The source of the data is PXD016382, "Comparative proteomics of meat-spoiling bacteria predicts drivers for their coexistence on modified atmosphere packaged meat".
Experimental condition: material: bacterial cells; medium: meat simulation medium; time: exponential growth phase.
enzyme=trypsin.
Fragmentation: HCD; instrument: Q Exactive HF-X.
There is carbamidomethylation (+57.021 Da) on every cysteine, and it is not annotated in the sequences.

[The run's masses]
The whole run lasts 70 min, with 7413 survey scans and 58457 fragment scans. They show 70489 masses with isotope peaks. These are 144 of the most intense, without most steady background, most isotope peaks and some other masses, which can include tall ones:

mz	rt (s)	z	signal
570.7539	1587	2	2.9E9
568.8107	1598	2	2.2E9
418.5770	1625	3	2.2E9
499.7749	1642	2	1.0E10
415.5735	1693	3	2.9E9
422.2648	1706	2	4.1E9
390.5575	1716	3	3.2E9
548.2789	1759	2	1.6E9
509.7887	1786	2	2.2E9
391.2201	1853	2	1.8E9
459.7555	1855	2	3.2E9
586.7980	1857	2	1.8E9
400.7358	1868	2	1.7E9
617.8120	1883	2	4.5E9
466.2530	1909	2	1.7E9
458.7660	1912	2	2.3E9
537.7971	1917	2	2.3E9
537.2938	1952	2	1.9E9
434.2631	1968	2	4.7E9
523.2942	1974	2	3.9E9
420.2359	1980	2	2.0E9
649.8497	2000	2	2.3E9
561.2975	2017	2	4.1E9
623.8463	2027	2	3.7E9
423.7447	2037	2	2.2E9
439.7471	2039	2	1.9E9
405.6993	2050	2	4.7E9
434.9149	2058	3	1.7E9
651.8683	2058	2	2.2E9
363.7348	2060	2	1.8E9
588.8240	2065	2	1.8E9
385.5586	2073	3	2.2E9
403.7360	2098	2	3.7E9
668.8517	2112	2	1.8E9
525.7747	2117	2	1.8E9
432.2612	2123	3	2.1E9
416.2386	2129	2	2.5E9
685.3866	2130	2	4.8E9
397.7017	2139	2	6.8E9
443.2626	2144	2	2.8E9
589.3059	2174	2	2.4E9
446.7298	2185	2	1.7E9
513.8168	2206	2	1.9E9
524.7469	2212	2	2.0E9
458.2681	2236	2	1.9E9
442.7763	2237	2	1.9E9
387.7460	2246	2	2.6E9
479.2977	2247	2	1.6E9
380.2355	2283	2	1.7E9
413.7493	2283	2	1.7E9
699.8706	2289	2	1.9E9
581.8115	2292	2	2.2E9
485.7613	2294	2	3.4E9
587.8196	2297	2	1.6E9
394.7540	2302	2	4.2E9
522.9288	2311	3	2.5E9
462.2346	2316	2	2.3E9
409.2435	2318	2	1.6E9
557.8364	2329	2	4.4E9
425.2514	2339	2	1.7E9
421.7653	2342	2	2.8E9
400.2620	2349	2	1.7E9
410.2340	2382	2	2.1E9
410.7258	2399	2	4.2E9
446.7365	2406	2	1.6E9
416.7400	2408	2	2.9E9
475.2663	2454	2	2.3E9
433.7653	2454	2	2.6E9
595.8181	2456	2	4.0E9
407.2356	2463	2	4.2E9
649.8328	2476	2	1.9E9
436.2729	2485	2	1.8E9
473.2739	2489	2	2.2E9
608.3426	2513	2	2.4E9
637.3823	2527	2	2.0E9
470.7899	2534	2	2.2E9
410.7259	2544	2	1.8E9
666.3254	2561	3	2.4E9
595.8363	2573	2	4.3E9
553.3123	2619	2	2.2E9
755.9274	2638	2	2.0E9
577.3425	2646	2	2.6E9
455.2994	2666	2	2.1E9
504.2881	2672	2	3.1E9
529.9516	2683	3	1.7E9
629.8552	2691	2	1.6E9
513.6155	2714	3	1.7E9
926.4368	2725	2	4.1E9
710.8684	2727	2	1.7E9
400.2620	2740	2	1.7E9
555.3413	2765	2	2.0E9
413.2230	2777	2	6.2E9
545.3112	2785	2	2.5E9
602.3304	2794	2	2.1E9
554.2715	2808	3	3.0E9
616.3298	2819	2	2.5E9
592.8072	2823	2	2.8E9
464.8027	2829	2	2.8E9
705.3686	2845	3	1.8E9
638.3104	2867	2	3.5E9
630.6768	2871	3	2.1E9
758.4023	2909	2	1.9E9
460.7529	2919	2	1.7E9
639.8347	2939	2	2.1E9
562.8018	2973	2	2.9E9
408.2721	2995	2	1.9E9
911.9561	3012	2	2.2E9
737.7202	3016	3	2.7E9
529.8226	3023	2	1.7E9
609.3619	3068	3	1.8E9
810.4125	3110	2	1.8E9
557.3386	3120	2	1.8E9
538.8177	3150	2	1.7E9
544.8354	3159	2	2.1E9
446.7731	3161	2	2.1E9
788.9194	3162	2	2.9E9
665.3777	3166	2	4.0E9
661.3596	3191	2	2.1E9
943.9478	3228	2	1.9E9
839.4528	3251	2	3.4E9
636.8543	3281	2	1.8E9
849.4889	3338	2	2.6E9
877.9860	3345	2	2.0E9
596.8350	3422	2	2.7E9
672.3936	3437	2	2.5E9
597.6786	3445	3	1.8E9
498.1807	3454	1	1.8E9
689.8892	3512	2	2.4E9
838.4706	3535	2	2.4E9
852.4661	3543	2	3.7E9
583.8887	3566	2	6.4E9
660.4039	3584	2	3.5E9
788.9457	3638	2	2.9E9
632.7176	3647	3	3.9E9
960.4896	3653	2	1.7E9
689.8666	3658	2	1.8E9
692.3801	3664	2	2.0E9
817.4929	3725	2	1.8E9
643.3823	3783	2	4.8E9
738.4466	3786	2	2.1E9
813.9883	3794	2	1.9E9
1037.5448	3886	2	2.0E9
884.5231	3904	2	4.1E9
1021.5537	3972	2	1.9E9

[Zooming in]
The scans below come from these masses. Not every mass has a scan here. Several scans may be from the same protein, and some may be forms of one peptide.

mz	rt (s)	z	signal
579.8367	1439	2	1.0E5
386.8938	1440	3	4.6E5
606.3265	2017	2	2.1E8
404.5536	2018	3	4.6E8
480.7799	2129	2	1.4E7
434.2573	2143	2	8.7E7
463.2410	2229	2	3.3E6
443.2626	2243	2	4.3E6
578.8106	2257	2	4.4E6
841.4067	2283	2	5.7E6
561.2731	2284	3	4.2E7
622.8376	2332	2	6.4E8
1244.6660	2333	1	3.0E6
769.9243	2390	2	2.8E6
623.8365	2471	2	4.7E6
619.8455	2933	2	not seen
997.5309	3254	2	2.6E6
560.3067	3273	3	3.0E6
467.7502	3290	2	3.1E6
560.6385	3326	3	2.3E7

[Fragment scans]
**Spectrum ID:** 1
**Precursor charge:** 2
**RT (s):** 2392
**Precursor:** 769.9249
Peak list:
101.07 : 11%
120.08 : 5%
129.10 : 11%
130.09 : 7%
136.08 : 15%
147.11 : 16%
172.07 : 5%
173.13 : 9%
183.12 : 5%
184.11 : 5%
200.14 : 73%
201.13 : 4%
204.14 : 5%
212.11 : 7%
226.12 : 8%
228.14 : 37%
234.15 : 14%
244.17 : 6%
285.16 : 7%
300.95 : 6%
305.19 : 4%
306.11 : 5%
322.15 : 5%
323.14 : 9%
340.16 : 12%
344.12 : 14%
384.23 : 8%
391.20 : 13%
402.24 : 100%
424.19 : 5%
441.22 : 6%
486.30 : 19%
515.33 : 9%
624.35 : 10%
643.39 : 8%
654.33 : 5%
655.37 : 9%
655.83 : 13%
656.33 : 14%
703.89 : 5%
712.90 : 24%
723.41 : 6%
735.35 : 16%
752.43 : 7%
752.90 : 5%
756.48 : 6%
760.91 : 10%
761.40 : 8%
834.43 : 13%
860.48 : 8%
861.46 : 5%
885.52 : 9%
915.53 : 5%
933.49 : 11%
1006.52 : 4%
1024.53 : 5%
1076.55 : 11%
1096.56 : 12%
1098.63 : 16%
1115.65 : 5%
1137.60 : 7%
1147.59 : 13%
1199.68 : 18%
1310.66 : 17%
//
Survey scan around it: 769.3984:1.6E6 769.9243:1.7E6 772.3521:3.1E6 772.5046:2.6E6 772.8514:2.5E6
Peptide: NPQTGK[Formyl]EIQIPASK
Estimated probability: 85%
Fragment ions: immonium Q (101.07), y1-H2O (129.10), y1-NH3 (130.09), y1 (147.11), a2 (184.11), b2 (212.11), y2 (234.15), y3 (305.19), b3-H2O (322.15), b3-NH3 (323.14), b3 (340.16), y4-H2O (384.23), y4 (402.24), b4-NH3 (424.19), b4 (441.22), y6 (643.39), b6 (654.33), y12-H2O²⁺ (655.37), y13-H2O²⁺ (703.89), y13²⁺ (712.90), parent-H2O²⁺ (760.91), y8 (885.52), b9-H2O (1006.52), y10 (1098.63), b10 (1137.60), y11 (1199.68)

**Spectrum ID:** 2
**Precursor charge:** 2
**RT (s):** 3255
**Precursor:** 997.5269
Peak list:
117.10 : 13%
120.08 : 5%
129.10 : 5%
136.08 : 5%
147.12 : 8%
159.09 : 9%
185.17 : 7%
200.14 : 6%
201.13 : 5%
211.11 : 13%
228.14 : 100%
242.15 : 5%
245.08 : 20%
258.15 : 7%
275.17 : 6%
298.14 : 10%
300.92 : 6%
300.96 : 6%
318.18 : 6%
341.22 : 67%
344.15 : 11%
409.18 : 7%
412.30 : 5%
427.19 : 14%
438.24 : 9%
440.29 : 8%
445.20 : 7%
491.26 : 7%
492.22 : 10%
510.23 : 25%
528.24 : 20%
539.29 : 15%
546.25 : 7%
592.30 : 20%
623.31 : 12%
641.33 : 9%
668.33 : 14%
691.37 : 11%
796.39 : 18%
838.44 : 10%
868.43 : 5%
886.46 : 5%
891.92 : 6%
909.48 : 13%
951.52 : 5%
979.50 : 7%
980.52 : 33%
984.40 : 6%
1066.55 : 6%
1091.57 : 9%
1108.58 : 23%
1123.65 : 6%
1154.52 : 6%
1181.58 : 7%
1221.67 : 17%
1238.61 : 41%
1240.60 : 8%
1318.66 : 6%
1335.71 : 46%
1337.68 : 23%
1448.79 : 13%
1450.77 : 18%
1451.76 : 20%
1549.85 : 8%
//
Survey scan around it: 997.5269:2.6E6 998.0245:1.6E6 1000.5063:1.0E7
Peptide: EDVTTINLQALQETYQK
Estimated probability: 99%
Fragment ions: y1-H2O (129.10), immonium Y (136.08), y1 (147.12), b2 (245.08), y2-NH3 (258.15), y2 (275.17), internal INL (341.22), b3 (344.15), b4-H2O (427.19), y3 (438.24), b4 (445.20), b5-H2O (528.24), y4 (539.29), b5 (546.25), b6-H2O (641.33), y5 (668.33), y6 (796.39), b8 (886.46), y7 (909.48), y8 (980.52), y9 (1108.58), y10 (1221.67), y11 (1335.71), y12 (1448.79), y13 (1549.85)

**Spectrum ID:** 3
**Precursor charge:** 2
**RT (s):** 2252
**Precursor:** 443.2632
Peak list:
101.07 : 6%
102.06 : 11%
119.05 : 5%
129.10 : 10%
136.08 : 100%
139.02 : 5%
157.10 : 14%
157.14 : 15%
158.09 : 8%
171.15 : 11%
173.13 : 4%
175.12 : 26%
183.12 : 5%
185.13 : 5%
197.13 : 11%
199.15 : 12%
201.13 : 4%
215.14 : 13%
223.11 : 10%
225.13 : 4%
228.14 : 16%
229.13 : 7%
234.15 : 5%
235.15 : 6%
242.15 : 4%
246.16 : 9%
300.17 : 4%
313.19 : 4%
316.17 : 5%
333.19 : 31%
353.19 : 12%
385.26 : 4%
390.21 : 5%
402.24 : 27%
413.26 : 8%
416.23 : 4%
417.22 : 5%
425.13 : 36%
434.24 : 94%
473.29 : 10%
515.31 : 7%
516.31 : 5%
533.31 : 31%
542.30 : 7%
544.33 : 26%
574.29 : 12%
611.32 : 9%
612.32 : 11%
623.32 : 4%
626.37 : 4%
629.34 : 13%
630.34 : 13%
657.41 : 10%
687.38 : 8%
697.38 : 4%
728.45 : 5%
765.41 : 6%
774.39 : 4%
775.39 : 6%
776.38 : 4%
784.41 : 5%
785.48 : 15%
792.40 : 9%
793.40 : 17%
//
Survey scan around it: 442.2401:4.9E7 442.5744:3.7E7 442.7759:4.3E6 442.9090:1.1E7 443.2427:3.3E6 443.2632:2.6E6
Peptide: EIQIPASK
Estimated probability: 90%
Fragment ions: a1 (102.06), a2 (215.14), b2-H2O (225.13), y2 (234.15), y6-H2O²⁺ (313.19), b3-H2O (353.19), y4 (402.24), parent-H2O²⁺ (434.24), y5 (515.31)

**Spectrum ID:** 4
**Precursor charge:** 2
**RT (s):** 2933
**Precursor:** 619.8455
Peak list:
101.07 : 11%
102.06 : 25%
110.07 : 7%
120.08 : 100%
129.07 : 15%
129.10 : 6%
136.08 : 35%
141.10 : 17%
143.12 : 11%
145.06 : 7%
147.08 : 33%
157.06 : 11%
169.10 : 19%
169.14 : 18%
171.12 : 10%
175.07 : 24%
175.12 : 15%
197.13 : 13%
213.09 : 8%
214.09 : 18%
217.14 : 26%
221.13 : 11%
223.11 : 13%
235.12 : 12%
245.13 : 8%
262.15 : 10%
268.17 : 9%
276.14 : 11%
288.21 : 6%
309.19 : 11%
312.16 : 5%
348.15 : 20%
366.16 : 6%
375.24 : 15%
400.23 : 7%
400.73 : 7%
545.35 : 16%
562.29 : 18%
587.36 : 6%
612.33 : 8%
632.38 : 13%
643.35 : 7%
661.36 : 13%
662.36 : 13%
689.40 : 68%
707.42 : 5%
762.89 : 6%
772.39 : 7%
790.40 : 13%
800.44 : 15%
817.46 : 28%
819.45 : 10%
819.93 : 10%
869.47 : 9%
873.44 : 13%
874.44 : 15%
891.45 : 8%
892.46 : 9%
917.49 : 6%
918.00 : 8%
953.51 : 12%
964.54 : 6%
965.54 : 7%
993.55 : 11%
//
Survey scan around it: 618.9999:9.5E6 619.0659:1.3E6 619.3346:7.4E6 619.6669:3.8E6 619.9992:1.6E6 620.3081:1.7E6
Peptide: no peptide assigned

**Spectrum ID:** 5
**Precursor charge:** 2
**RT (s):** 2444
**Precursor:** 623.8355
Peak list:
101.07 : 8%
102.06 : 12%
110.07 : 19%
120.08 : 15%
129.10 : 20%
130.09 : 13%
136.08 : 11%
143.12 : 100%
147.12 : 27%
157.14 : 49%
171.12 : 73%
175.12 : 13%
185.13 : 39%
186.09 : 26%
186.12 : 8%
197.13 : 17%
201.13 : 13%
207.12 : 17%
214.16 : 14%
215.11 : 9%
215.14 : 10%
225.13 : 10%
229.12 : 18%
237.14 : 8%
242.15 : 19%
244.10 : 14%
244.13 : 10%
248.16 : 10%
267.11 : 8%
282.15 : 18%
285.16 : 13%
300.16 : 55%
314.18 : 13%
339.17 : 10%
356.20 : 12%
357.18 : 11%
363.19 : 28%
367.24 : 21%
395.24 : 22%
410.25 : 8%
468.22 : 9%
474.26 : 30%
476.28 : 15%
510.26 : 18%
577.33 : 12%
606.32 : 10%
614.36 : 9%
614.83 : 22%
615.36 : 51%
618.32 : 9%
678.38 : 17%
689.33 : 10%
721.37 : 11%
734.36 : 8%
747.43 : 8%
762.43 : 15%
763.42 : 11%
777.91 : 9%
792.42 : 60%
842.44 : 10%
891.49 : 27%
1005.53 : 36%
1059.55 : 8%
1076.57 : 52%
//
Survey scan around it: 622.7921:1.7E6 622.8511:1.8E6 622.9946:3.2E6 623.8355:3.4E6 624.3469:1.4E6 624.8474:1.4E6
Peptide: QLDQFPTGNVK
Estimated probability: 90%
Fragment ions: a1 (101.07), immonium F (120.08), y1-NH3 (130.09), y1 (147.12), a2 (214.16), b2-NH3 (225.13), b2 (242.15), b3-H2O (339.17), b3 (357.18), parent-H2O²⁺ (614.83), y6 (615.36)

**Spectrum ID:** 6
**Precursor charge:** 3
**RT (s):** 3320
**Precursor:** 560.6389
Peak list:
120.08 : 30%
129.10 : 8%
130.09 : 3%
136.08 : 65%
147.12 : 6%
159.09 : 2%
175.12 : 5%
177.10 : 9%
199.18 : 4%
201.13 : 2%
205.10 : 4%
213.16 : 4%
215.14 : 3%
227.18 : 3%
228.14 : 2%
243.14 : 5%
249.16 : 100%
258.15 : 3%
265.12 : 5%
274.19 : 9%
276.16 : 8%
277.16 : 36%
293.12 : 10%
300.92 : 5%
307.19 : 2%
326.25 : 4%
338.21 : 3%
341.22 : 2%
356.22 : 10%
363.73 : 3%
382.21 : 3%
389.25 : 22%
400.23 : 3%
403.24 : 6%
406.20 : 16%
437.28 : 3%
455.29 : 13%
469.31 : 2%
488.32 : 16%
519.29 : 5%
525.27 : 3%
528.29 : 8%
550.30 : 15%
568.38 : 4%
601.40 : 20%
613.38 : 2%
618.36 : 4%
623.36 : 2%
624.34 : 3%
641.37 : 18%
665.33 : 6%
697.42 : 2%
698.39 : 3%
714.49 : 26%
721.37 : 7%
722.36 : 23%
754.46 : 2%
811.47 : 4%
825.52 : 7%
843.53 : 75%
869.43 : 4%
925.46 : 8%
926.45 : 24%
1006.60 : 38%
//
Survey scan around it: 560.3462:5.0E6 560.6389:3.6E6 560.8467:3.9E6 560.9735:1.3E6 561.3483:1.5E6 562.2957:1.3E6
Peptide: GDKVQLIGFGN[Deamidated]FEVR
Estimated probability: 99%
Fragment ions: immonium F (120.08), y1 (175.12), y2 (274.19), internal VQL (341.22), b4-H2O (382.21), b4 (400.23), y3 (403.24), b5 (528.29), y4 (550.30), a6 (613.38), b6-H2O (623.36), b6-NH3 (624.34), b6 (641.37), y5 (665.33), y6 (722.36), b7 (754.46), b8 (811.47), y7 (869.43), y8 (926.45)

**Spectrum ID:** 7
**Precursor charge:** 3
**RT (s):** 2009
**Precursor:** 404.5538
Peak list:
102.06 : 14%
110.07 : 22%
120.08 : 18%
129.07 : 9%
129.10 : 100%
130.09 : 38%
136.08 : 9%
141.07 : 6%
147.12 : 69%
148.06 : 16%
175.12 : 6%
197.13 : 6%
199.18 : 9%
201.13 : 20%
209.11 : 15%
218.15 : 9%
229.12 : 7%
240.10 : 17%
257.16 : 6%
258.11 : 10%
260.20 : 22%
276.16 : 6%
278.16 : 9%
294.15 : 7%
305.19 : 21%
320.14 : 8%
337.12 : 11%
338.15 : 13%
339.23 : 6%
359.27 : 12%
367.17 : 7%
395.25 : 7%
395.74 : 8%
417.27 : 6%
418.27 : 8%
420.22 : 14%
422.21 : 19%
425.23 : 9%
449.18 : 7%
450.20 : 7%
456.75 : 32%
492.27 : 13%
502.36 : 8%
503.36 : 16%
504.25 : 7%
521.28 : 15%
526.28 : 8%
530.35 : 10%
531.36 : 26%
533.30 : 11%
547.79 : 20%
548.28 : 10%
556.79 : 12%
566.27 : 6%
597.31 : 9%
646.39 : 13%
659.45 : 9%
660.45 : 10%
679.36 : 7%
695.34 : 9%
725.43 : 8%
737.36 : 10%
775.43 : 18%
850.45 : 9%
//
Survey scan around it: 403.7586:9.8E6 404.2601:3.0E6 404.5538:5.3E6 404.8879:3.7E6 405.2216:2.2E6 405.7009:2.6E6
Peptide: VEAHELIDSAK
Estimated probability: 99%
Fragment ions: immonium E (102.06), immonium H (110.07), y1-H2O (129.10), y1-NH3 (130.09), y1 (147.12), a2 (201.13), y2 (218.15), b2 (229.12), y3 (305.19), internal EAH-H2O (320.14), internal EAH (338.15), y4 (420.22), y8²⁺ (456.75), y9²⁺ (492.27), y5 (533.30), y10-H2O²⁺ (547.79), y10-NH3²⁺ (548.28), y10²⁺ (556.79), b5 (566.27), y6 (646.39), b6 (679.36), y7 (775.43)

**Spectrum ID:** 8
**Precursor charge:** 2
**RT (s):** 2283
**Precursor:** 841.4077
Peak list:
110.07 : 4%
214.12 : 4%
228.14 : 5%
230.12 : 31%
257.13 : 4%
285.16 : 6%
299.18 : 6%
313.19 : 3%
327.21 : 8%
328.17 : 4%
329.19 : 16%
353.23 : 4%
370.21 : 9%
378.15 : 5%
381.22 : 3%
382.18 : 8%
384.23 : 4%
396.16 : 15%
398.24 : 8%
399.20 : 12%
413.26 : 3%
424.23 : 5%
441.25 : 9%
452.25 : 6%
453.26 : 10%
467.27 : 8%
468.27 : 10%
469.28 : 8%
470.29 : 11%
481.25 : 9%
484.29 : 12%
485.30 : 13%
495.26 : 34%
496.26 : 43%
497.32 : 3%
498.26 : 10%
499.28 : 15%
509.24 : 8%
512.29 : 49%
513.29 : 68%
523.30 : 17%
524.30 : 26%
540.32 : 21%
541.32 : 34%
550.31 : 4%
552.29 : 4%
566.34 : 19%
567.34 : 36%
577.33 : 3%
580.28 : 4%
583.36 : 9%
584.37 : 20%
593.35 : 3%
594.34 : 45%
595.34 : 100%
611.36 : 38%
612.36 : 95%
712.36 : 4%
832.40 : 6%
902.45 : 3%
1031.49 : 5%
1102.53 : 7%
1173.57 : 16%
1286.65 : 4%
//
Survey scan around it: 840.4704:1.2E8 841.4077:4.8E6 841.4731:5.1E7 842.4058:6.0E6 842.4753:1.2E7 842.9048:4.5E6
Peptide: EEHIAAEIDNAENAR
Estimated probability: 90%
Fragment ions: immonium H (110.07), b3-H2O (378.15), b3 (396.16), a4 (481.25), b4 (509.24), b5 (580.28), y13²⁺ (712.36), parent-H2O²⁺ (832.40), y8 (902.45), y9 (1031.49), y10 (1102.53), y11 (1173.57), y12 (1286.65)

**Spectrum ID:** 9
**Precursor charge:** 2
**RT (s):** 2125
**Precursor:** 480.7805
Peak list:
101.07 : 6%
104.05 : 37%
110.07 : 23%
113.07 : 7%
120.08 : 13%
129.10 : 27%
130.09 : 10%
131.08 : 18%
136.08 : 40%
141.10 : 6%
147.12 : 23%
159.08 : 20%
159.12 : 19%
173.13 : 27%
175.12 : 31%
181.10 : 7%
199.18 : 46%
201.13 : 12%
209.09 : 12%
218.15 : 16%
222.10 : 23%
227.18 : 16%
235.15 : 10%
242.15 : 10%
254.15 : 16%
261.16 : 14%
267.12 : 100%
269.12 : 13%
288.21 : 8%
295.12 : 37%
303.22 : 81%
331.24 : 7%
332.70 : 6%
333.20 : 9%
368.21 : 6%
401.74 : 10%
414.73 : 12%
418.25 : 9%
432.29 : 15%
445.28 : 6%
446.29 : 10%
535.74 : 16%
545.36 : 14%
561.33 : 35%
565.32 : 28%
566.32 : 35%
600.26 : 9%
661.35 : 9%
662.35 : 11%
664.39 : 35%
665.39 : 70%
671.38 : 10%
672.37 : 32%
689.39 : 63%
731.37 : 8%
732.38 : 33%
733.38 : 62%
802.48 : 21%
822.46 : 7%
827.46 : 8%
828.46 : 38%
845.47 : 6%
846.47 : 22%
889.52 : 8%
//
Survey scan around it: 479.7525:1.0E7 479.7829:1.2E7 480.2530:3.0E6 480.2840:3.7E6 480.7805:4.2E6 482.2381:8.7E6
Peptide: ASIQETLAK
Estimated probability: 99%
Fragment ions: immonium Q (101.07), y1-H2O (129.10), y1-NH3 (130.09), a2 (131.08), y1 (147.12), b2 (159.08), y2-NH3 (201.13), y2 (218.15), b3-H2O (254.15), y3 (331.24), y7²⁺ (401.74), y4 (432.29), y5 (561.33), y6-H2O (671.38), y6-NH3 (672.37), y6 (689.39), y7 (802.48), y8 (889.52)

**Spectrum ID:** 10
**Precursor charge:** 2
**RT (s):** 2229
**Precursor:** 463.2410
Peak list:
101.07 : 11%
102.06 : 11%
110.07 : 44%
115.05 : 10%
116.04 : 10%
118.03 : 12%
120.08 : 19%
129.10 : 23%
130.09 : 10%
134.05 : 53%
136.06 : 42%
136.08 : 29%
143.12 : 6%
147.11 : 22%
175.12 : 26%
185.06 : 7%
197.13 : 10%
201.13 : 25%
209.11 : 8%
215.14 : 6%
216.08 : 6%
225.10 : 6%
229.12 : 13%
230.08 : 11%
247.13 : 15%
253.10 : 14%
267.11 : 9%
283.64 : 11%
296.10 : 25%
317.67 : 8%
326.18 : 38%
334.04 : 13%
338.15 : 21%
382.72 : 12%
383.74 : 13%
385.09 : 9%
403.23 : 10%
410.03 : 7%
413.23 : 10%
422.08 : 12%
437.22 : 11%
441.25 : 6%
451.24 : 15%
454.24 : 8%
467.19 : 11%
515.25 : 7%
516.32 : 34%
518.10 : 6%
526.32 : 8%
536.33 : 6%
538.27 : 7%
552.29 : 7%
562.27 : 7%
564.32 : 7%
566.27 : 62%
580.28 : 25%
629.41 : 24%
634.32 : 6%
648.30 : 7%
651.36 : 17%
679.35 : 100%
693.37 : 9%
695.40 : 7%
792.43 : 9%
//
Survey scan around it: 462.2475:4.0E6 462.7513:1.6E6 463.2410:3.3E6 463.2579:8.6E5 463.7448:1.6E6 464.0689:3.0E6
Compared with scan 7, this peptide measures about 286.17 Da lighter. Recurring here: scan 7's b2, b5 and b6. Shifted by that mass: that scan's y4 to 134.05 (y1 here).
Peptide: VEAHELID
Estimated probability: 95%
Fragment ions: immonium E (102.06), immonium H (110.07), y1-H2O (116.04), y1 (134.05), a2 (201.13), b2 (229.12), y2 (247.13), b5²⁺ (283.64), internal EAH (338.15), b4 (437.22), internal AHEL (451.24), internal EAHE (467.19), a5 (538.27), b5 (566.27), a6 (651.36), b6 (679.35), b7 (792.43)

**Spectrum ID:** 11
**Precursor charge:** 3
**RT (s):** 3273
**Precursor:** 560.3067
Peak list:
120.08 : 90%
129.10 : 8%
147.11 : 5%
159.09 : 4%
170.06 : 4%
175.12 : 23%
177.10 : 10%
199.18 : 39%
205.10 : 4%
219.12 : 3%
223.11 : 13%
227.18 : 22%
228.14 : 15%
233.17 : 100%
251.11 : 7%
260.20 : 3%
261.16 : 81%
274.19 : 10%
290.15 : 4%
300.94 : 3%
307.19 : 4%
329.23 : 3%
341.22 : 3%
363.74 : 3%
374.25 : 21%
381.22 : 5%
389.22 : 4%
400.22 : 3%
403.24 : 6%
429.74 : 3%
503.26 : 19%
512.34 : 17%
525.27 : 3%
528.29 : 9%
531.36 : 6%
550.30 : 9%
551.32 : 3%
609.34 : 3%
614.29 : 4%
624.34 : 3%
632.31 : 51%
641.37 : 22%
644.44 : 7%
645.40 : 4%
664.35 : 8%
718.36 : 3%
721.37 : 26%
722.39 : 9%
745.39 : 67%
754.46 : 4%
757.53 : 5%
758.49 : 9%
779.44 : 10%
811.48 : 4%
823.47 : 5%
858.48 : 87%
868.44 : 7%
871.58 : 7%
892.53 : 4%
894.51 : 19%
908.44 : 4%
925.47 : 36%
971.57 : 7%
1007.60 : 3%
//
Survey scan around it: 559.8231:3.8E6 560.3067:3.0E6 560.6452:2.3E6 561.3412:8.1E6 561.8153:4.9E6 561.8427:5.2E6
Against scan 6, the neutral mass is about 1.00 Da lighter. Recurring here: that scan's b5, b6, b7, b8, y1, y2, y3 and y4. Shifted by that mass: that scan's y5 to 664.35, y6 to 721.37, y7 to 868.44, y8 to 925.47.
Peptide: GDKVQLIGFGNFEVR
Estimated probability: 90%
Fragment ions: immonium F (120.08), y1 (175.12), y2 (274.19), internal VQL (341.22), b4 (400.22), y3 (403.24), b5 (528.29), y4 (550.30), b6-NH3 (624.34), b6 (641.37), y5 (664.35), y6 (721.37), b7 (754.46), b8 (811.48), y7 (868.44), y8-NH3 (908.44), y8 (925.47)
Looks chimeric with: FLLLENVDR (2+, m/z 559.82): b2 (261.16), y2 (290.15), b3 (374.25), y3 (389.22), y4 (503.26), y5 (632.31), y6 (745.39), y7 (858.48), y8 (971.57)

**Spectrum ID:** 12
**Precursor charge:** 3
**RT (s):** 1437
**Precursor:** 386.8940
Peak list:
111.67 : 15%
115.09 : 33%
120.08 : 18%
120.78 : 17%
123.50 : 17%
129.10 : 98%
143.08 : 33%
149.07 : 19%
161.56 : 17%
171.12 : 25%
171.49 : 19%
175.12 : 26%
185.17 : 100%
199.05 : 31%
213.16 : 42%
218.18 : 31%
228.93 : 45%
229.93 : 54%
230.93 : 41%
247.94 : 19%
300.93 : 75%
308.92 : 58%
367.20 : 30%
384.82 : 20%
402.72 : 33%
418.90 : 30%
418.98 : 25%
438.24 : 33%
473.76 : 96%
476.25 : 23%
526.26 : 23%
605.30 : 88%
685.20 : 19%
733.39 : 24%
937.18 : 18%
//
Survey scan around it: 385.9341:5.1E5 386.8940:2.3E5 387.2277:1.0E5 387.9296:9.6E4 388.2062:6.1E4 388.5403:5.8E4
Peptide: IVAAAKEEATR
Estimated probability: 99%
Fragment ions: y1 (175.12), a2 (185.17), b2 (213.16), y6²⁺ (367.20), y7²⁺ (402.72), y8²⁺ (438.24), y9²⁺ (473.76), y4 (476.25), y5 (605.30), y6 (733.39)

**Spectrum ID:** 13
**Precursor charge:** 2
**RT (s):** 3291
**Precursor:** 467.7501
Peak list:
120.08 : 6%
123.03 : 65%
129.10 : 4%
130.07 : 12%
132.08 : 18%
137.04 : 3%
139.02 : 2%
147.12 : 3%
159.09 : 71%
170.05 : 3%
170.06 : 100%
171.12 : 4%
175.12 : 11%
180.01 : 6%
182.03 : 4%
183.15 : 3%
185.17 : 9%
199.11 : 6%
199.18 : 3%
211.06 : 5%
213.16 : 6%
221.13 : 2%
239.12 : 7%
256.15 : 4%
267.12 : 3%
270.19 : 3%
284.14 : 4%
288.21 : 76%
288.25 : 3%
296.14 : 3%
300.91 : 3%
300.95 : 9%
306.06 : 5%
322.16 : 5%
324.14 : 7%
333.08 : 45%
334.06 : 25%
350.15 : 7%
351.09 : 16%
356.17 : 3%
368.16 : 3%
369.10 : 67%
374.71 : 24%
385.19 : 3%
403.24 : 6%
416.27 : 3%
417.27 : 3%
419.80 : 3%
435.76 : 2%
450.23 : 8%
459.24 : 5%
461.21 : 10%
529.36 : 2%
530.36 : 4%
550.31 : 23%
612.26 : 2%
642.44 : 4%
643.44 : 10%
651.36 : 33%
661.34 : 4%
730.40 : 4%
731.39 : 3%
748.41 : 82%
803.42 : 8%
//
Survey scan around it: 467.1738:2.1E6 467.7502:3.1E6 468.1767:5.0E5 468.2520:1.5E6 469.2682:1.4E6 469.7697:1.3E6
Peptide: WPTFDLR
Estimated probability: 99%
Fragment ions: immonium F (120.08), immonium W (159.09), y1 (175.12), a2 (256.15), b2 (284.14), y2 (288.21), y6²⁺ (374.71), b3 (385.19), y3 (403.24), parent-NH3²⁺ (459.24), internal PTFD (461.21), y4 (550.31), y5 (651.36), y6-H2O (730.40), y6 (748.41)

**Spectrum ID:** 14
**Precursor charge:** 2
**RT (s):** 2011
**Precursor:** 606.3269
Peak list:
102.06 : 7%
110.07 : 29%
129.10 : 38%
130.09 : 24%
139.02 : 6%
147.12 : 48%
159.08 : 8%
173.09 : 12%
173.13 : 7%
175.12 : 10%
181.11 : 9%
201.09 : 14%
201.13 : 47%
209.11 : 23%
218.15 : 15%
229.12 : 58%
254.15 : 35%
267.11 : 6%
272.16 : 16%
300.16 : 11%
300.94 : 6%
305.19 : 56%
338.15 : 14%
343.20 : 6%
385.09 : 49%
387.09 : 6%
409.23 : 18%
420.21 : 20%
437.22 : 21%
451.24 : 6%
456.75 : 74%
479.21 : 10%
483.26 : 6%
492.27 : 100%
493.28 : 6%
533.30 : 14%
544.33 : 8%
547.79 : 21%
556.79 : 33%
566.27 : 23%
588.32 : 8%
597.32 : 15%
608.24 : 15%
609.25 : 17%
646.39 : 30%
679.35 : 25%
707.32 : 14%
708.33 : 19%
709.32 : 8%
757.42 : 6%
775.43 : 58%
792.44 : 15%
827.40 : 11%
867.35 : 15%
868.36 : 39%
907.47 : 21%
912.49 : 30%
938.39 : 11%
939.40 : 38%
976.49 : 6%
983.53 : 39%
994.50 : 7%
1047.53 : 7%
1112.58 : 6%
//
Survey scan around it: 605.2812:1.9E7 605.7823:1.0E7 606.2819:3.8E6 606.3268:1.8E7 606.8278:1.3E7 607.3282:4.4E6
Same neutral mass as scan 7, at another charge and at about the same time. The peaks in common include that scan's y3, y4, y5, y6, y7, y8²⁺, y9²⁺ and y10²⁺.
Peptide: VEAHELIDSAK
Estimated probability: 99%
Fragment ions: immonium E (102.06), immonium H (110.07), y1-H2O (129.10), y1-NH3 (130.09), y1 (147.12), internal SA (159.08), internal EA-CO (173.09), internal AH-CO (181.11), internal EA (201.09), a2 (201.13), internal AH (209.11), y2 (218.15), b2 (229.12), internal HE (267.11), a3 (272.16), b3 (300.16), y3 (305.19), internal EAH (338.15), a4 (409.23), y4 (420.21), b4 (437.22), internal AHEL (451.24), y8²⁺ (456.75), y9-H2O²⁺ (483.26), y9²⁺ (492.27), y5 (533.30), y10-H2O²⁺ (547.79), y10²⁺ (556.79), b5 (566.27), parent-H2O²⁺ (597.32), y6 (646.39), b6 (679.35), y7-H2O (757.42), y7 (775.43), b7 (792.44), b8 (907.47), y8 (912.49), b9-H2O (976.49), y9 (983.53), b9 (994.50), b10-H2O (1047.53), y10 (1112.58)

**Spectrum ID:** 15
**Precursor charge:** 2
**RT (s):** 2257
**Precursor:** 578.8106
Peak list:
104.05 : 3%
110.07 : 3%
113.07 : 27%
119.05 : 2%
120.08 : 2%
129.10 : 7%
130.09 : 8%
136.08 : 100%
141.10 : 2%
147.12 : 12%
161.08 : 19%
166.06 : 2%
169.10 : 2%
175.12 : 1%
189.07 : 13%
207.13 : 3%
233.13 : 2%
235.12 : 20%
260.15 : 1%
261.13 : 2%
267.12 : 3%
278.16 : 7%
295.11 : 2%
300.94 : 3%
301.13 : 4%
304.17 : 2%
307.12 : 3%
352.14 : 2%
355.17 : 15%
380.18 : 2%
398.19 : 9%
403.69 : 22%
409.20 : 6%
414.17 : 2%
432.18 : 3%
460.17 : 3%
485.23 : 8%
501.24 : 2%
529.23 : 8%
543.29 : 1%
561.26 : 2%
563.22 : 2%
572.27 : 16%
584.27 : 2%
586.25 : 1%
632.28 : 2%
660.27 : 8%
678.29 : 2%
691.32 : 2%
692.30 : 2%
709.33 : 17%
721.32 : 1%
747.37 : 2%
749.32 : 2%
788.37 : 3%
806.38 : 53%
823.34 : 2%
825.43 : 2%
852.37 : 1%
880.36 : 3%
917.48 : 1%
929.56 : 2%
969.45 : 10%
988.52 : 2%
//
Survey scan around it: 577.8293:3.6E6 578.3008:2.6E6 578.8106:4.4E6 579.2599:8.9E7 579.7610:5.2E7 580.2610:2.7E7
Peptide: APAGITNLDER
Estimated probability: 90%
Fragment ions: a2 (141.10), b2 (169.10), y1 (175.12), y2 (304.17), y10²⁺ (543.29), y8 (917.48), y9 (988.52)
Looks chimeric with: GMYPHYMMK (2+, m/z 579.26): y1 (147.12), b2 (189.07), y2 (278.16), b3 (352.14), y3 (409.20), y4 (572.27), b5 (586.25), y5 (709.33), b6 (749.32), y6 (806.38), b7 (880.36), y7 (969.45)

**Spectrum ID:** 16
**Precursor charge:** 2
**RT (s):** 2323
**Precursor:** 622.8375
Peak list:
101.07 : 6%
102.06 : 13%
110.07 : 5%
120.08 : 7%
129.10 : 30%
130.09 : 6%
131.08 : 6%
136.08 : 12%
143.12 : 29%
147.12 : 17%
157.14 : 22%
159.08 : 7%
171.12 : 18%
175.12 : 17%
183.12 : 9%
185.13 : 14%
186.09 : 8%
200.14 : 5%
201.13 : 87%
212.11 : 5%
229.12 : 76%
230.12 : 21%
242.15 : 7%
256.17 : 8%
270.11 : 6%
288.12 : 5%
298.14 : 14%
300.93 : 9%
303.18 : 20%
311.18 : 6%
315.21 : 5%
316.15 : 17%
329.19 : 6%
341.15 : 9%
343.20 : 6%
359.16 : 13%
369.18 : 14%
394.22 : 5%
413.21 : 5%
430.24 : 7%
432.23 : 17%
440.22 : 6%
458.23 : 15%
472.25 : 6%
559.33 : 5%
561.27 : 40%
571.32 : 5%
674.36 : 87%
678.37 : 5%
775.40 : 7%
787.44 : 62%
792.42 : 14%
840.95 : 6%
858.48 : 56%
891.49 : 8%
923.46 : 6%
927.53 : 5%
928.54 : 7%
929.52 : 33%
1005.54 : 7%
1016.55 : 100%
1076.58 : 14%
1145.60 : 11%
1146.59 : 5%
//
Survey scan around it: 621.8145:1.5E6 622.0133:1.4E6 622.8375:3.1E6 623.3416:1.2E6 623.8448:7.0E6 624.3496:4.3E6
Peptide: VESAAILEEQR
Estimated probability: 99%
Fragment ions: immonium Q (101.07), immonium E (102.06), internal SA-CO (131.08), internal AI-CO (157.14), internal SA (159.08), y1 (175.12), internal AI (185.13), a2 (201.13), internal SAA-H2O (212.11), b2 (229.12), internal SAA (230.12), internal AAI (256.17), internal ESA-H2O (270.11), internal ESA (288.12), b3-H2O (298.14), y2 (303.18), b3 (316.15), internal SAAI (343.20), internal ESAA (359.16), b4-H2O (369.18), y6²⁺ (394.22), a5 (430.24), y3 (432.23), b5-H2O (440.22), b5 (458.23), y4 (561.27), b6 (571.32), y5 (674.36), y6 (787.44), y7 (858.48), y8 (929.52), y9 (1016.55), y10 (1145.60)

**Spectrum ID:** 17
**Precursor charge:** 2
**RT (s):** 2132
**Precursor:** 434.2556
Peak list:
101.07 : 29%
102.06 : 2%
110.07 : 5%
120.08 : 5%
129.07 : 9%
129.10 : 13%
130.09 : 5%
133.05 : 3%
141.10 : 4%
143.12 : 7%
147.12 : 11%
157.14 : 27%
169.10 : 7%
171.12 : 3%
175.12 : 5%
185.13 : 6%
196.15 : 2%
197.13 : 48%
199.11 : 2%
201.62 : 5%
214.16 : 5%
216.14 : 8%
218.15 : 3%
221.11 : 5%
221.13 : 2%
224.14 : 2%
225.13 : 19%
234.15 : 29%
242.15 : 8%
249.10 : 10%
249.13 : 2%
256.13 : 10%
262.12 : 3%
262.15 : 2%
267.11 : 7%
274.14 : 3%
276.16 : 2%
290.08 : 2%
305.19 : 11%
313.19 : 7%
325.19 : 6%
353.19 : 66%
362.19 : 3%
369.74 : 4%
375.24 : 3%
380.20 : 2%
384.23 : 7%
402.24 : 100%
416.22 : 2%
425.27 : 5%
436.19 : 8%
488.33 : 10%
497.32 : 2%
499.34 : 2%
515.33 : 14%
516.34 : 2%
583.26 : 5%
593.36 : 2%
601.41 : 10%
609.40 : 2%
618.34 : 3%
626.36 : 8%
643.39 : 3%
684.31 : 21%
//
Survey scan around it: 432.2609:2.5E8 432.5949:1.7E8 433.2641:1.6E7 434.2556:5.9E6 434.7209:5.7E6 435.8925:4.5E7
Against scan 1, the neutral mass is about 671.34 Da lighter. The peaks in common include that scan's y1, y2, y3, y4 and y6.
Peptide: [Glu->pyro-Glu]-EIQIPASK
Estimated probability: 75%
Fragment ions: immonium Q (101.07), immonium E (102.06), y1-H2O (129.10), y1-NH3 (130.09), internal PA-CO (141.10), y1 (147.12), internal PA (169.10), a2 (197.13), y4²⁺ (201.62), internal IQ-CO (214.16), y2-H2O (216.14), b2 (225.13), y2 (234.15), internal IQ (242.15), internal PAS (256.13), y3 (305.19), y6-H2O²⁺ (313.19), a3 (325.19), b3 (353.19), y4-H2O (384.23), y4 (402.24), y5-H2O (497.32), y5 (515.33), y6-NH3 (626.36), y6 (643.39)

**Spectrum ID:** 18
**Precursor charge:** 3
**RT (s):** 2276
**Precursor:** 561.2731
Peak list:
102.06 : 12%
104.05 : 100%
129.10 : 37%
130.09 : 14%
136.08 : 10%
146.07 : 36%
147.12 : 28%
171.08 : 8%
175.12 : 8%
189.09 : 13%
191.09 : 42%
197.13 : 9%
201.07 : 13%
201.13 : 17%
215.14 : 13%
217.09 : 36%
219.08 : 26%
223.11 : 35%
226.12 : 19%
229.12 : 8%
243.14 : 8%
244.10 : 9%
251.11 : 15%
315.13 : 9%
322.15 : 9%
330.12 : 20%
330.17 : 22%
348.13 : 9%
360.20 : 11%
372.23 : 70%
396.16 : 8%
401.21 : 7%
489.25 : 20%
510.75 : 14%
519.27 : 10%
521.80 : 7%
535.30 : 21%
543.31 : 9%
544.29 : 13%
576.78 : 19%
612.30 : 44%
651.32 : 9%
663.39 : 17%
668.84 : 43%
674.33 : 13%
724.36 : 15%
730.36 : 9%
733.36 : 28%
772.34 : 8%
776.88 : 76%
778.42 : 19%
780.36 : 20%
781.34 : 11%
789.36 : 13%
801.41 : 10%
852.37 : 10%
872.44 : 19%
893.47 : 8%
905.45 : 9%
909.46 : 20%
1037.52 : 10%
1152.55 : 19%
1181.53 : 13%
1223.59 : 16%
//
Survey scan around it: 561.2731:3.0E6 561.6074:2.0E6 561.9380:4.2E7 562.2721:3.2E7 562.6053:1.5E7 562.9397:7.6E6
Peptide: EEHIAAEIDNAENAR
Estimated probability: 99%
Fragment ions: a1 (102.06), y1 (175.12), y3 (360.20), b3 (396.16), y4 (489.25), b6 (651.32), y6 (674.33), y7-NH3 (772.34), y14²⁺ (776.88), b7 (780.36), y7 (789.36)
Looks chimeric with: MSELADQMDKYPQK (3+, m/z 561.94): y1 (147.12), b2 (219.08), b3 (348.13), y3 (372.23), y4 (535.30), y5 (663.39), y6 (778.42), y7 (909.46), y8 (1037.52), y9 (1152.55), y10 (1223.59)

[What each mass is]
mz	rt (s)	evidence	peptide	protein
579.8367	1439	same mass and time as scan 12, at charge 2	IVAAAKEEATR	atpF
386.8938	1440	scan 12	IVAAAKEEATR	atpF
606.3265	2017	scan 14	VEAHELIDSAK	atpF
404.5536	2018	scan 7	VEAHELIDSAK	atpF
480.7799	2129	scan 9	ASIQETLAK	hbs
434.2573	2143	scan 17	[Glu->pyro-Glu]-EIQIPASK (uncertain)	hbs, if the peptide is right
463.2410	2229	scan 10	VEAHELID	atpF
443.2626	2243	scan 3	EIQIPASK	hbs
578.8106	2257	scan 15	APAGITNLDER	tmcAL
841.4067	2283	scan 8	EEHIAAEIDNAENAR	atpF
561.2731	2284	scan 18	EEHIAAEIDNAENAR	atpF
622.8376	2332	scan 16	VESAAILEEQR	atpF
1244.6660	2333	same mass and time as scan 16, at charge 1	VESAAILEEQR	atpF
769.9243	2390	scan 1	NPQTGK[Formyl]EIQIPASK	hbs
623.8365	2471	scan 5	QLDQFPTGNVK	Insulinase family protein (A0A1D2LKA1)
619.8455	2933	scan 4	unassigned	-
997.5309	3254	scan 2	EDVTTINLQALQETYQK	Insulinase family protein (A0A1D2LKA1)
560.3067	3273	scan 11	GDKVQLIGFGNFEVR	hbs
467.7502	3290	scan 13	WPTFDLR	tmcAL
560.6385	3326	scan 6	GDKVQLIGFGN[Deamidated]FEVR	hbs

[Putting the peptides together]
- Scans 1, 3, 6, 9 and 11: 4 peptides of HU family DNA-binding protein (hbs, A0A1D2JWY2). These scans cover residues 31-54 and 63-76 of its 91 residues. Scan 17 may belong here too.
- Scans 2 and 5: 2 peptides of Insulinase family protein (BTBSAS_30147, A0A1D2LKA1). These scans cover residues 180-196 and 219-229 of its 429 residues.
- Scans 7, 8, 10, 12, 14, 16 and 18: 5 peptides of ATP synthase subunit b (atpF, A0A2X0QP91). These scans cover residues 49-74, 82-92 and 102-112 of its 172 residues.
- Scans 13 and 15: 2 peptides of tRNA(Met) cytidine acetate ligase (tmcAL, A0A2X0QKS4). These scans cover residues 154-160 and 355-365 of its 389 residues.